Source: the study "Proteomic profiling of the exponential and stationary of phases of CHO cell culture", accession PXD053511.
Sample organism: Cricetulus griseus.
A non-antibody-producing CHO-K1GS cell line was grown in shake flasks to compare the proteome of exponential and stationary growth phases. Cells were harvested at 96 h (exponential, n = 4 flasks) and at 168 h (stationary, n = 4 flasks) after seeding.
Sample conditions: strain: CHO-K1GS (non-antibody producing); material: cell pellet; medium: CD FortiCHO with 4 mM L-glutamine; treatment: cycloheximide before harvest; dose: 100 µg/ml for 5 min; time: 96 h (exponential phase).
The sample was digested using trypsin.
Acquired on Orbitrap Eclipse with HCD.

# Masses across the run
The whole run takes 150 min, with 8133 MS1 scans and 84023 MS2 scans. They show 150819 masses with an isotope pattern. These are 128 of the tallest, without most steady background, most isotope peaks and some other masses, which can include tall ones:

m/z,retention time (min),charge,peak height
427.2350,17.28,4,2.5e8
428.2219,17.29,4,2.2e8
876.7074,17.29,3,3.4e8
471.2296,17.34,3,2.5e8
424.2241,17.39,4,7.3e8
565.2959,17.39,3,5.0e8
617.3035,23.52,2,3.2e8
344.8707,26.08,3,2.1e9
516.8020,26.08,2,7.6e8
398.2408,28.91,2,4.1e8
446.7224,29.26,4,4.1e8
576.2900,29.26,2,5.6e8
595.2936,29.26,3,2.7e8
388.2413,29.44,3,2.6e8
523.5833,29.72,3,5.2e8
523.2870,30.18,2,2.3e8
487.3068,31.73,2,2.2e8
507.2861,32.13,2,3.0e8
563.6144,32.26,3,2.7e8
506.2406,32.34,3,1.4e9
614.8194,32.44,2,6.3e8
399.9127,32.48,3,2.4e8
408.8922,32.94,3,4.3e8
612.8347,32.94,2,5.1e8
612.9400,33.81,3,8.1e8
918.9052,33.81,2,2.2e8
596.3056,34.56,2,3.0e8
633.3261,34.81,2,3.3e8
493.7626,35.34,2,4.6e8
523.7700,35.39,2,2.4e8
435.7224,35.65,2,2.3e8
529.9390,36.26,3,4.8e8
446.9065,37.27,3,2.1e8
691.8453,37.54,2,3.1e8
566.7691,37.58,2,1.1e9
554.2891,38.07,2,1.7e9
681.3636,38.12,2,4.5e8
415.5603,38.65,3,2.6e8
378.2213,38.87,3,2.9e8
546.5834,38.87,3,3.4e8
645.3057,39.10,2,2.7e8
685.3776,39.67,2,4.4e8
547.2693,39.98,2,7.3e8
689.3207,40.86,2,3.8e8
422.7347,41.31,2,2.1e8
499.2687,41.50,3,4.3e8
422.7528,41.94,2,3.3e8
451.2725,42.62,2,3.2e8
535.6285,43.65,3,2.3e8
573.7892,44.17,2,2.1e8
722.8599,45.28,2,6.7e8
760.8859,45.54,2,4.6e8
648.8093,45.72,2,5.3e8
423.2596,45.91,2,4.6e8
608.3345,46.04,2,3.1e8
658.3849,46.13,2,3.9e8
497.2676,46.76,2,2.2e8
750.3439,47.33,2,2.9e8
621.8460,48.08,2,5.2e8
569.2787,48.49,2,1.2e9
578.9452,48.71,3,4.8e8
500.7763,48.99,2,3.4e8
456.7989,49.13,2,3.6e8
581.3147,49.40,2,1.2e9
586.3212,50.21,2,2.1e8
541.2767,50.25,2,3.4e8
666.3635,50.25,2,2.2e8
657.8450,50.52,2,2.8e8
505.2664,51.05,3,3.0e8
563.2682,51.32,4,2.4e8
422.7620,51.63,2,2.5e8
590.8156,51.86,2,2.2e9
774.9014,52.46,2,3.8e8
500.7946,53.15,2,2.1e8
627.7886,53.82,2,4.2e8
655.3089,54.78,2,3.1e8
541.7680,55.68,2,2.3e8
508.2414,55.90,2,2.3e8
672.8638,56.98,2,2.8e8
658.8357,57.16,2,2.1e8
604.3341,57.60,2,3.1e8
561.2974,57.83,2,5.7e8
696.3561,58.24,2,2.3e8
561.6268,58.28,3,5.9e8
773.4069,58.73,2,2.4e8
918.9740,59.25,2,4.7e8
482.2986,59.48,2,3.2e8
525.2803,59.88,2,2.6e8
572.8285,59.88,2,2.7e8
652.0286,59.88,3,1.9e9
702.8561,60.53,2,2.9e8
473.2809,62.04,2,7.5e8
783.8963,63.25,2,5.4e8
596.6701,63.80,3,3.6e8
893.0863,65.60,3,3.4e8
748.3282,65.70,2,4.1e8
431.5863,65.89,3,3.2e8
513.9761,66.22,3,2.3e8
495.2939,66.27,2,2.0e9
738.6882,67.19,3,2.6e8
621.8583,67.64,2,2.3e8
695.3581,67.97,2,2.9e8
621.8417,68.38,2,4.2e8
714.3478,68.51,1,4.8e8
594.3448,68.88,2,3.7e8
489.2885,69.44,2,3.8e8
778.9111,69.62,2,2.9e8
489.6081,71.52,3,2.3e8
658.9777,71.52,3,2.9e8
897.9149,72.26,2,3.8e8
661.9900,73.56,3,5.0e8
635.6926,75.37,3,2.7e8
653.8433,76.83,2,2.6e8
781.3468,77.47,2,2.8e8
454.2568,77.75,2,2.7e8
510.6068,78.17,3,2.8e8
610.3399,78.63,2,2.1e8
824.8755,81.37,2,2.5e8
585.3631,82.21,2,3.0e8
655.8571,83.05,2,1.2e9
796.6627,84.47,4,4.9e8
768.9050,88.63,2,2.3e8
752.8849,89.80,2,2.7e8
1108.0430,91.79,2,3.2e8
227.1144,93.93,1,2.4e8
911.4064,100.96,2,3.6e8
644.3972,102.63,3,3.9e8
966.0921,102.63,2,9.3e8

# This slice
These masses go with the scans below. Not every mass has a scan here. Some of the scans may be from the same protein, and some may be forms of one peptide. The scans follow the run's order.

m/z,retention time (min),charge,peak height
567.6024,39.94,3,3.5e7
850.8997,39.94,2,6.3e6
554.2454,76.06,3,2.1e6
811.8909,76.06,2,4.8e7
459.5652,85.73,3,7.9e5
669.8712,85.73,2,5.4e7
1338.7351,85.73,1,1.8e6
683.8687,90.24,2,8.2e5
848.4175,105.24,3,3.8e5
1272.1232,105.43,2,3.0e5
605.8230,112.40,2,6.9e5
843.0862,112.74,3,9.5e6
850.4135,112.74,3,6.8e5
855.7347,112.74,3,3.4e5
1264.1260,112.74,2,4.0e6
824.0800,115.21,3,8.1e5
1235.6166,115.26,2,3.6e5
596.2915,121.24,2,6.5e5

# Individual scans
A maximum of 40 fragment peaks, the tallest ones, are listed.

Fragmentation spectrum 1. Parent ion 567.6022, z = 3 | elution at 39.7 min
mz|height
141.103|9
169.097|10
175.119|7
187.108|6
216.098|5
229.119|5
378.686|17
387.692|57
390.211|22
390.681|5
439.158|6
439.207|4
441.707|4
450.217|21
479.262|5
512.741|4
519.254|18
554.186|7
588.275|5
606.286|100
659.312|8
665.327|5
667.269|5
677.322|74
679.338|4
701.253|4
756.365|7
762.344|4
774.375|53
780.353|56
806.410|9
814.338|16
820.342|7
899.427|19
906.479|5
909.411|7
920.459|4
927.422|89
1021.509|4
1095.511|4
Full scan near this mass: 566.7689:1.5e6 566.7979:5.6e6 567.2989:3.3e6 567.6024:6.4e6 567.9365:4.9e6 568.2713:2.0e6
Top candidate: ILDHGEDFPASETNR
Estimated probability: 0.99
Protein: Endoplasmic reticulum resident protein 29 (Erp29, G3H284)
Peak annotations: 141.103 int. PA-CO; 169.097 int. PA; 175.119 y1; 216.098 int. TN; 229.119 int. LD; 378.686 y7-H2O^2; 387.692 y7^2; 390.211 y3; 390.681 b7^2; 439.158 int. DHGE; 479.262 b4; 512.741 b9^2; 519.254 y4; 588.275 y5-H2O; 606.286 y5; 659.312 y6-H2O; 665.327 b6; 677.322 y6; 756.365 y7-H2O; 762.344 b7-H2O; 774.375 y7; 780.353 b7; 899.427 a8; 909.411 b8-H2O; 927.422 b8; 1095.511 b10

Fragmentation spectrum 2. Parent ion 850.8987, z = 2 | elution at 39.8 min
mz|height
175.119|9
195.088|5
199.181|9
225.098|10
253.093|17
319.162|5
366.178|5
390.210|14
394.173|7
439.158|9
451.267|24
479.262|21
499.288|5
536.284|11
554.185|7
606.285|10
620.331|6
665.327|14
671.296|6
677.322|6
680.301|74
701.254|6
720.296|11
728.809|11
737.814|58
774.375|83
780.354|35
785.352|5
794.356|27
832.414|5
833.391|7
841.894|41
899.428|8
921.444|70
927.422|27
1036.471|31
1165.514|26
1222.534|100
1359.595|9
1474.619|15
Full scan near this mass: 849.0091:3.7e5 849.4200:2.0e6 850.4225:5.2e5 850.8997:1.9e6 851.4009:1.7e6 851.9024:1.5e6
The same neutral mass as scan 1, in a different charge state and at about the same time. Shared peaks include scan 1's b6, b7, b8, y1, y3, y5, y6 and y7.
Top candidate: ILDHGEDFPASETNR
Estimated probability: 0.99
Protein: Endoplasmic reticulum resident protein 29 (Erp29, G3H284)
Peak annotations: 175.119 y1; 195.088 int. HG; 199.181 a2; 225.098 int. DH-CO; 253.093 int. DH; 366.178 int. LDH; 390.210 y3; 439.158 int. DHGE; 451.267 a4; 479.262 b4; 536.284 b5; 606.285 y5; 665.327 b6; 671.296 y12-H2O^2; 677.322 y6; 680.301 y12^2; 728.809 y13-H2O^2; 737.814 y13^2; 774.375 y7; 780.354 b7; 785.352 y14-H2O^2; 794.356 y14^2; 841.894 precursor-H2O^2; 899.428 a8; 921.444 y8; 927.422 b8; 1036.471 y9; 1165.514 y10; 1222.534 y11; 1359.595 y12; 1474.619 y13

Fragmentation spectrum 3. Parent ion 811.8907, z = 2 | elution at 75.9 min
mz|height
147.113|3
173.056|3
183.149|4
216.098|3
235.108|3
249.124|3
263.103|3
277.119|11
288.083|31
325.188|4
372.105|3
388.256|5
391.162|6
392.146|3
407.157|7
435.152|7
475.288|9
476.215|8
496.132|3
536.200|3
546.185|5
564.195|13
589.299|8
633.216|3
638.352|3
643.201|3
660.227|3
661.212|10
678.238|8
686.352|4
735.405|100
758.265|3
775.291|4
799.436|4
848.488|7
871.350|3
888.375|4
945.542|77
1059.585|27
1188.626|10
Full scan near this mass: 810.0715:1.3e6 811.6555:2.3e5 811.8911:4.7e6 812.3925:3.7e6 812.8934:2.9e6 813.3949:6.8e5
Top candidate: DGDFENPIPYSGAIK
Estimated probability: 0.99
Protein: Endoplasmic reticulum resident protein 29 (Erp29, G3H284)
Peak annotations: 147.113 y1; 173.056 b2; 216.098 int. SGA; 235.108 int. DF-CO; 249.124 int. FE-CO; 263.103 int. DF; 277.119 int. FE; 288.083 b3; 325.188 int. NPI; 388.256 y4; 391.162 int. FEN; 392.146 int. DFE; 407.157 a4; 435.152 b4; 475.288 y5; 476.215 int. PYSGA; 536.200 a5; 546.185 b5-H2O; 564.195 b5; 589.299 int. PYSGAI; 638.352 y6; 660.227 b6-H2O; 661.212 b6-NH3; 678.238 b6; 735.405 y7; 758.265 b7-NH3; 775.291 b7; 848.488 y8; 871.350 b8-NH3; 888.375 b8; 945.542 y9; 1059.585 y10; 1188.626 y11

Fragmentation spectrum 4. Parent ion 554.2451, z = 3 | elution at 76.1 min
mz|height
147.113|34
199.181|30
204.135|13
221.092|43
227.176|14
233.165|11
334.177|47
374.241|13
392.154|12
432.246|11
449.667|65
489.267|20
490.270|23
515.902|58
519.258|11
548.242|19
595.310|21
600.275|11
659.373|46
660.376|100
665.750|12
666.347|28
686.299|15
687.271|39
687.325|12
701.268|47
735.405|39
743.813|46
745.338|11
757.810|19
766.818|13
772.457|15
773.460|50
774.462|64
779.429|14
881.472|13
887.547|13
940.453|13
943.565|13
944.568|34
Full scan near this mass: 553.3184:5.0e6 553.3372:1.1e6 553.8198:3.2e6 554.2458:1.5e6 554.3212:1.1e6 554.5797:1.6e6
Top candidate: DGDFENPIPYSGAIK plus a calcium ion in place of two protons (+37.947 Da), site not determined
Estimated probability: 0.40
Alternatives: something unlisted (prob. 0.60)
Protein: Endoplasmic reticulum resident protein 29 (Erp29, G3H284), if the peptide is right
Peak annotations: 147.113 y1; 515.902 y14^3; 548.242 precursor-H2O^3; 687.325 y12^2; 735.405 y7

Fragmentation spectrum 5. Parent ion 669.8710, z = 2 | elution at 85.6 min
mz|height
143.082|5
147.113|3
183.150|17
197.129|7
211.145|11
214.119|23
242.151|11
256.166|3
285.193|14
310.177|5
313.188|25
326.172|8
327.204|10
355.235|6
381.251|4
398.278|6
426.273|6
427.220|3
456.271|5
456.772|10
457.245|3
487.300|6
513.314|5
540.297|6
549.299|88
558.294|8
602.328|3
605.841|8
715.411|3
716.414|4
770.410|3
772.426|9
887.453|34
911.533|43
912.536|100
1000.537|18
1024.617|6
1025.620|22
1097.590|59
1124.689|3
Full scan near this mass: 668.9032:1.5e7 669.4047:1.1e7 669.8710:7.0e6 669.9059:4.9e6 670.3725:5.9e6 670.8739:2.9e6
Top candidate: GALPLDTITFYK
Estimated probability: 0.99
Protein: Endoplasmic reticulum resident protein 29 (Erp29, G3H284)
Peak annotations: 147.113 y1; 183.150 int. LP-CO; 211.145 int. LP; 242.151 b3; 310.177 y2; 326.172 int. PLD; 427.220 int. PLDT; 457.245 y3; 540.297 y9-H2O^2; 549.299 y9^2; 558.294 y4; 605.841 y10^2; 772.426 y6; 887.453 y7; 1000.537 y8; 1097.590 y9
Likely interfering peptide: AAAVLPVLDLAQR [z=2] - 143.082 b2; 214.119 b3; 313.188 b4; 426.273 b5; 487.300 y4; 602.328 y5; 715.411 y6; 911.533 y8; 1024.617 y9

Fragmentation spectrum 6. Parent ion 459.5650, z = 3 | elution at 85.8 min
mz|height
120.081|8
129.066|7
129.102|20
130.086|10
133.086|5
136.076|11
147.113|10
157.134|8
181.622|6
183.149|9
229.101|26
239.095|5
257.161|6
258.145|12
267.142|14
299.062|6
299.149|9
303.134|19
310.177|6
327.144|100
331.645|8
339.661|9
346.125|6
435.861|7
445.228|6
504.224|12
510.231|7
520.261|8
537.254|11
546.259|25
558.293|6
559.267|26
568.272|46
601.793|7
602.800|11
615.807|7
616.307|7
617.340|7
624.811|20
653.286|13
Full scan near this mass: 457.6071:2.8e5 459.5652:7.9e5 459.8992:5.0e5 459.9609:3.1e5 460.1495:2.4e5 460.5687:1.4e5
Top candidate: GALPLDTITFYK + a calcium ion in place of two protons (+37.947 Da) (site open)
Estimated probability: 0.40
Alternatives: something unlisted (prob. 0.60)
Protein: Endoplasmic reticulum resident protein 29 (Erp29, G3H284), if the peptide is right
Peak annotations: 120.081 imm(F); 129.066 b2; 129.102 y1-H2O; 130.086 y1-NH3; 136.076 imm(Y); 147.113 y1; 310.177 y2; 558.293 y4; 559.267 y9-H2O^2; 568.272 y9^2; 615.807 y10-H2O^2; 616.307 y10-NH3^2; 624.811 y10^2

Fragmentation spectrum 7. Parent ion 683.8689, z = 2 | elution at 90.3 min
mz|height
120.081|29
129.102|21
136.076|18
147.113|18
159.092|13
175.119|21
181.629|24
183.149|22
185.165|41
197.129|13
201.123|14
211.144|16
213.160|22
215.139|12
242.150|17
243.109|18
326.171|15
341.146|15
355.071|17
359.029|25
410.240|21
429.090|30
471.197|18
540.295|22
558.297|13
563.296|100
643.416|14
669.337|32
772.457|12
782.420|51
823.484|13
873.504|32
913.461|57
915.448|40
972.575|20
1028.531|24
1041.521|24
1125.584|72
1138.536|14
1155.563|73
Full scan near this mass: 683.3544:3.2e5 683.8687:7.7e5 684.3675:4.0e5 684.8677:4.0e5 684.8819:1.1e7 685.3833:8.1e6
Top candidate: GALPLDT[Formyl]ITFYK
Estimated probability: 0.35
Alternatives: something unlisted (prob. 0.65)
Protein: Endoplasmic reticulum resident protein 29 (Erp29, G3H284), if the peptide is right
Peak annotations: 120.081 imm(F); 129.102 y1-H2O; 136.076 imm(Y); 147.113 y1; 242.150 b3; 326.171 int. PLD; 558.297 y4; 563.296 y9^2; 915.448 y7; 1028.531 y8; 1125.584 y9

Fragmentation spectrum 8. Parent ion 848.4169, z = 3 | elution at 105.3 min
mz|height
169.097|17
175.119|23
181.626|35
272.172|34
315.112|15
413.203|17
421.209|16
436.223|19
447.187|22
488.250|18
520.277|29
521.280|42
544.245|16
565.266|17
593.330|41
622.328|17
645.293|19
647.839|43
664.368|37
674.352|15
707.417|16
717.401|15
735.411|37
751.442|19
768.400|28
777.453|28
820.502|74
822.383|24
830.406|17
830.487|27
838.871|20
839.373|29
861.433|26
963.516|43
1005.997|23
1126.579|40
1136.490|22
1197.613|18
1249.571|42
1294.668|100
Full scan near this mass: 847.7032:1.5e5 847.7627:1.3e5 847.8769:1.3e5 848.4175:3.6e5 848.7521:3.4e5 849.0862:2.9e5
Top candidate: GQGVYLGM[Oxidation]PGC[Carbamidomethyl]LPAYDALAGEFIK
Estimated probability: 0.90
Protein: Endoplasmic reticulum resident protein 29 (Erp29, G3H284)
Peak annotations: 169.097 int. PA; 315.112 int. PGC[Carbamidomethyl]; 447.187 int. PAYD; 593.330 y5; 647.839 y12^2; 664.368 y6; 777.453 y7; 822.383 b8; 861.433 y16^2; 963.516 y9; 1126.579 y10; 1136.490 b11; 1197.613 y11; 1249.571 b12; 1294.668 y12

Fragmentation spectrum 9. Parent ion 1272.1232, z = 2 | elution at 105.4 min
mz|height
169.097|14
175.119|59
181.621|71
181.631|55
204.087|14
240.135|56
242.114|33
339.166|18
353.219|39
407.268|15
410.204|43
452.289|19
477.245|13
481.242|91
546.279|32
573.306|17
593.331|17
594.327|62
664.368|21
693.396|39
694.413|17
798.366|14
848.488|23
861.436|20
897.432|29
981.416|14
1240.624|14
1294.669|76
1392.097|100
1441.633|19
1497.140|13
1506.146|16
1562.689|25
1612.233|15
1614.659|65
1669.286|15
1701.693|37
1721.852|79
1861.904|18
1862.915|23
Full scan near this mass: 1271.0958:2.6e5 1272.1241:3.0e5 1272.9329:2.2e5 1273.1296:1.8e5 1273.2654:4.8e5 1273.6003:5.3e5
Same neutral mass as scan 8, in a different charge state and at about the same time. Shared peaks include scan 8's y5, y6, y12 and y16^2.
Top candidate: GQGVYLGM[Oxidation]PGC[Carbamidomethyl]LPAYDALAGEFIK
Estimated probability: 0.90
Protein: Endoplasmic reticulum resident protein 29 (Erp29, G3H284)
Peak annotations: 407.268 y3; 593.331 y5; 664.368 y6; 848.488 y8; 861.436 y16^2; 1294.669 y12; 1721.852 y16

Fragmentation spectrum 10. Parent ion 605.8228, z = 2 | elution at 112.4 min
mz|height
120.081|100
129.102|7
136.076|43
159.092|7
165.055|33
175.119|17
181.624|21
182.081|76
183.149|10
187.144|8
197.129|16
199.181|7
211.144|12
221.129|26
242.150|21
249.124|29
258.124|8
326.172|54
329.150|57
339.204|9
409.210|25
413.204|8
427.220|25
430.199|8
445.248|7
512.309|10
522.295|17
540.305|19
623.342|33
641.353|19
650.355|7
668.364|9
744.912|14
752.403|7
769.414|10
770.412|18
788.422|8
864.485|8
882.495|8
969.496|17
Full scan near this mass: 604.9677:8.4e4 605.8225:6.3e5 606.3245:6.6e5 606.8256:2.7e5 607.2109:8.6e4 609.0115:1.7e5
Against scan 5, the neutral mass is about 128.10 Da lighter. Recurring here: that scan's b3. Moved by the same mass: that scan's y2 to 182.081 (y1 here), y3 to 329.150 (y2 here), y4 to 430.199 (y3 here), y9 to 969.496 (y8 here).
Top candidate: GALPLDTITFY
Estimated probability: 0.99
Protein: Endoplasmic reticulum resident protein 29 (Erp29, G3H284)
Peak annotations: 120.081 imm(F); 136.076 imm(Y); 182.081 y1; 183.149 int. LP-CO; 211.144 int. LP; 221.129 int. TF-CO; 242.150 b3; 249.124 int. TF; 326.172 int. PLD; 329.150 y2; 339.204 b4; 427.220 int. PLDT; 430.199 y3; 540.305 int. PLDTI; 641.353 int. PLDTIT; 650.355 b7-H2O; 668.364 b7; 864.485 b9-H2O; 882.495 b9; 969.496 y8

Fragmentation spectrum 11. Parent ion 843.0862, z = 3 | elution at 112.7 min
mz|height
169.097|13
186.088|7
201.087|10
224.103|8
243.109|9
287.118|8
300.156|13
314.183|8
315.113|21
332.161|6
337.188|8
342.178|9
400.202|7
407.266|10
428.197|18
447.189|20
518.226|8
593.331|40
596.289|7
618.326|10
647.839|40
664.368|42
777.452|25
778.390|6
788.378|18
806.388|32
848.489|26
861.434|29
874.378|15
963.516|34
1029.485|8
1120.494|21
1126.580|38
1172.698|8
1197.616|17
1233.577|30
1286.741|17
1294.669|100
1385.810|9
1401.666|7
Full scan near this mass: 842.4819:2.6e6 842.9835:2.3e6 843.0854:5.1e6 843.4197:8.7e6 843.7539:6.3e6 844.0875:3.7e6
Against scan 8, this peptide measures about 15.99 Da lighter. Shared peaks include scan 8's y6, y7, y9, y10, y11, y12, y12^2 and y16^2. Moved by the same mass: that scan's b8 to 806.388, b11 to 1120.494, b12 to 1233.577.
Top candidate: GQGVYLGMPGC[Carbamidomethyl]LPAYDALAGEFIK
Estimated probability: 0.99
Protein: Endoplasmic reticulum resident protein 29 (Erp29, G3H284)
Peak annotations: 169.097 int. PA; 186.088 b2; 243.109 b3; 300.156 int. DAL; 314.183 a4; 315.113 int. PGC[Carbamidomethyl]; 332.161 int. PAY; 342.178 b4; 407.266 y3; 428.197 int. PGC[Carbamidomethyl]L; 447.189 int. PAYD; 518.226 int. PAYDA; 593.331 y5; 596.289 int. PGC[Carbamidomethyl]LPA; 618.326 b6; 647.839 y12^2; 664.368 y6; 777.452 y7; 778.390 a8; 788.378 b8-H2O; 806.388 b8; 848.489 y8; 861.434 y16^2; 963.516 y9; 1120.494 b11; 1126.580 y10; 1197.616 y11; 1233.577 b12; 1294.669 y12; 1401.666 b14

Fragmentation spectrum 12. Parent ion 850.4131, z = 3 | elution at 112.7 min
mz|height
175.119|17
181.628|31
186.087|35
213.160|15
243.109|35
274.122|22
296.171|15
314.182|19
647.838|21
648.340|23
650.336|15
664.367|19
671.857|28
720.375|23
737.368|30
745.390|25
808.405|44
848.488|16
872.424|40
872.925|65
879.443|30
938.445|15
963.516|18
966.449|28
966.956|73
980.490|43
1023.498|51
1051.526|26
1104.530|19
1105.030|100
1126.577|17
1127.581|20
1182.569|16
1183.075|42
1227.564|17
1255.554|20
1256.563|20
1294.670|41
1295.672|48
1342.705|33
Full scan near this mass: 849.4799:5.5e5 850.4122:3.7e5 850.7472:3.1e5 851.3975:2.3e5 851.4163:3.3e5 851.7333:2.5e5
Top candidate: unidentified

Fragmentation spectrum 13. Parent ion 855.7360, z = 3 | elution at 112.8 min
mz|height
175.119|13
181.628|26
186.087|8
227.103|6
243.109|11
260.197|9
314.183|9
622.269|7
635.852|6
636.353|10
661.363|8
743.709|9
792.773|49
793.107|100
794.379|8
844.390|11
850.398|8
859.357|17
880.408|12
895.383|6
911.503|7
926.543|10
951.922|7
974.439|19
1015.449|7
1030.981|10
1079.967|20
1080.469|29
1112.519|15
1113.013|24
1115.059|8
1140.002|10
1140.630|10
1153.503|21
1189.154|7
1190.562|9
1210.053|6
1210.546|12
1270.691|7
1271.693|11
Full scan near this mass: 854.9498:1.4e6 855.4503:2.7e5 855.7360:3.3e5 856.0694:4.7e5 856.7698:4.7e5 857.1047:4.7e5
Top candidate: GQGVYLGMPGC[Carbamidomethyl]LPAYDALAGEFIK plus a calcium ion in place of two protons (+37.947 Da), site not determined
Estimated probability: 0.40
Alternatives: something unlisted (prob. 0.60)
Protein: Endoplasmic reticulum resident protein 29 (Erp29, G3H284), if the peptide is right
Peak annotations: 186.087 b2; 243.109 b3; 260.197 y2; 880.408 y16^2; 974.439 y18^2; 1030.981 y19^2; 1112.519 y20^2; 1113.013 y20^2 M+1; 1190.562 y22^2

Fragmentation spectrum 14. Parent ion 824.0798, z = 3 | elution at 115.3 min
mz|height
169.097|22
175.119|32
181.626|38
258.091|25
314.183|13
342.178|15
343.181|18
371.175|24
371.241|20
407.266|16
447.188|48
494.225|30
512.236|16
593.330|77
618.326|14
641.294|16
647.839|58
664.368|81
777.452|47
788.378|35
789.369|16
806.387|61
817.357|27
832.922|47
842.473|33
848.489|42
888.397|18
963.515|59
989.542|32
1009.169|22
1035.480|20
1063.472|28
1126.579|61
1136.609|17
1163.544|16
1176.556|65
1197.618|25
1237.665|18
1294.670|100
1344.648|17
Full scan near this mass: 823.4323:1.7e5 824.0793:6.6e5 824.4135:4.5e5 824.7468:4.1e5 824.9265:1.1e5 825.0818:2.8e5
Relative to scan 11, the neutral mass is about 57.02 Da lighter. Recurring here: scan 11's y6, y7, y8, y9, y10, y11, y12 and y12^2. Moved by the same mass, divided by the ion's charge: that scan's b11 to 1063.472, b12 to 1176.556, b14 to 1344.648, y16^2 to 832.922.
Top candidate: GQGVYLGMPGCLPAYDALAGEFIK
Estimated probability: 0.99
Protein: Endoplasmic reticulum resident protein 29 (Erp29, G3H284)
Peak annotations: 169.097 int. PA; 258.091 int. PGC; 314.183 a4; 342.178 b4; 371.175 int. PGCL; 407.266 y3; 447.188 int. PAYD; 593.330 y5; 618.326 b6; 647.839 y12^2; 664.368 y6; 777.452 y7; 788.378 b8-H2O; 789.369 b8-NH3; 806.387 b8; 832.922 y16^2; 848.489 y8; 963.515 y9; 1035.480 a11; 1063.472 b11; 1126.579 y10; 1176.556 b12; 1197.618 y11; 1294.670 y12; 1344.648 b14

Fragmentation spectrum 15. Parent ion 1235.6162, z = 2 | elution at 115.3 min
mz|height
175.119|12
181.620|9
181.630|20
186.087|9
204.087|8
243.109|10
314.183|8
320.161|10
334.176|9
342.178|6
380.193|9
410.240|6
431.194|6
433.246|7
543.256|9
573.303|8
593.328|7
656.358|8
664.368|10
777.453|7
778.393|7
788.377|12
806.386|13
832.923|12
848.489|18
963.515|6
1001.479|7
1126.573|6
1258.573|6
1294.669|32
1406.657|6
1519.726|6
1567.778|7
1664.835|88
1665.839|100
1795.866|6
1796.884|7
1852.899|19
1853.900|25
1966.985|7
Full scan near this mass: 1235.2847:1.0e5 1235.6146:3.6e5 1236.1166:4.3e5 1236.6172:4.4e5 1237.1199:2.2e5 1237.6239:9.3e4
Same neutral mass as scan 14, in a different charge state and at about the same time. The peaks in common include that scan's y5, y6, y7, y8, y9, y10, y12 and y16^2.
Top candidate: GQGVYLGMPGCLPAYDALAGEFIK
Estimated probability: 0.99
Protein: Endoplasmic reticulum resident protein 29 (Erp29, G3H284)
Peak annotations: 186.087 b2; 243.109 b3; 314.183 a4; 320.161 int. GVY; 334.176 int. YLG; 342.178 b4; 433.246 int. GVYL; 593.328 y5; 664.368 y6; 777.453 y7; 778.393 a8; 788.377 b8-H2O; 806.386 b8; 832.923 y16^2; 848.489 y8; 963.515 y9; 1126.573 y10; 1294.669 y12; 1567.778 y15; 1664.835 y16; 1665.839 y16 M+1; 1795.866 y17; 1796.884 y17 M+1; 1852.899 y18; 1853.900 y18 M+1

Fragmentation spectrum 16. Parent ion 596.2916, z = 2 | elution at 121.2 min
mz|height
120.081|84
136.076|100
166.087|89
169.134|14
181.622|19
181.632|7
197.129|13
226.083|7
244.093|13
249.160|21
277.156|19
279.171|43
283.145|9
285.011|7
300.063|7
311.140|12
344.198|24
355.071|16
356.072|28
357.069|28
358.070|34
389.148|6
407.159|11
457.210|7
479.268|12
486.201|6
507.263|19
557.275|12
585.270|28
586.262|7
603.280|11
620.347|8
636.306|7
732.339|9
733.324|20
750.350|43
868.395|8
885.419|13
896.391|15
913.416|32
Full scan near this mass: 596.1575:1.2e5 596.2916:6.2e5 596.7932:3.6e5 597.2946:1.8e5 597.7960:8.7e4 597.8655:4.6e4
Top candidate: ENYPVFYLF
Estimated probability: 0.99
Protein: Endoplasmic reticulum resident protein 29 (Erp29, G3H284)
Peak annotations: 120.081 imm(F); 136.076 imm(Y); 166.087 y1; 169.134 int. PV-CO; 197.129 int. PV; 226.083 b2-H2O; 244.093 b2; 249.160 int. YL-CO; 277.156 int. YL; 279.171 y2; 283.145 int. FY-CO; 311.140 int. FY; 344.198 int. PVF; 389.148 b3-H2O; 407.159 b3; 486.201 b4-H2O; 507.263 int. YPVF; 585.270 b5-H2O; 603.280 b5; 620.347 int. PVFYL; 732.339 b6-H2O; 733.324 b6-NH3; 750.350 b6; 885.419 a7; 896.391 b7-NH3; 913.416 b7

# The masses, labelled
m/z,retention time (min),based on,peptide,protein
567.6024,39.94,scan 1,ILDHGEDFPASETNR,Erp29
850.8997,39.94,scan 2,ILDHGEDFPASETNR,Erp29
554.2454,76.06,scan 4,DGDFENPIPYSGAIK with a calcium ion in place of two protons (+37.947 Da) (unlocalised) (only a guess),"Erp29, if the peptide is right"
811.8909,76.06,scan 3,DGDFENPIPYSGAIK,Erp29
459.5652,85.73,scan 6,GALPLDTITFYK + a calcium ion in place of two protons (+37.947 Da) (site open) (only a guess),"Erp29, if the peptide is right"
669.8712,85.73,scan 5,GALPLDTITFYK,Erp29
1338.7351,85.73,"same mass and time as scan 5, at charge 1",GALPLDTITFYK,Erp29
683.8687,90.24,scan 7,GALPLDT[Formyl]ITFYK (only a guess),"Erp29, if the peptide is right"
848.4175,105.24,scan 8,GQGVYLGM[Oxidation]PGC[Carbamidomethyl]LPAYDALAGEFIK,Erp29
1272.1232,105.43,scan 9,GQGVYLGM[Oxidation]PGC[Carbamidomethyl]LPAYDALAGEFIK,Erp29
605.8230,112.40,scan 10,GALPLDTITFY,Erp29
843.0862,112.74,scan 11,GQGVYLGMPGC[Carbamidomethyl]LPAYDALAGEFIK,Erp29
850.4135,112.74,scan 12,unassigned,-
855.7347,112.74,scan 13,GQGVYLGMPGC[Carbamidomethyl]LPAYDALAGEFIK + a calcium ion in place of two protons (+37.947 Da) (site open) (only a guess),"Erp29, if the peptide is right"
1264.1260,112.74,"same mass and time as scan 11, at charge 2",GQGVYLGMPGC[Carbamidomethyl]LPAYDALAGEFIK,Erp29
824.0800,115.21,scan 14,GQGVYLGMPGCLPAYDALAGEFIK,Erp29
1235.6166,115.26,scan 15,GQGVYLGMPGCLPAYDALAGEFIK,Erp29
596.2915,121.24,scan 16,ENYPVFYLF,Erp29

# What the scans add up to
- Scans 1, 2, 3, 5, 8, 9, 10, 11, 14, 15 and 16: 6 peptides of Endoplasmic reticulum resident protein 29 (Erp29, G3H284). These scans cover residues 37-48, 113-121, 123-137, 147-170 and 209-223 of its 260 residues. Scans 4, 6, 7 and 13 may belong here too.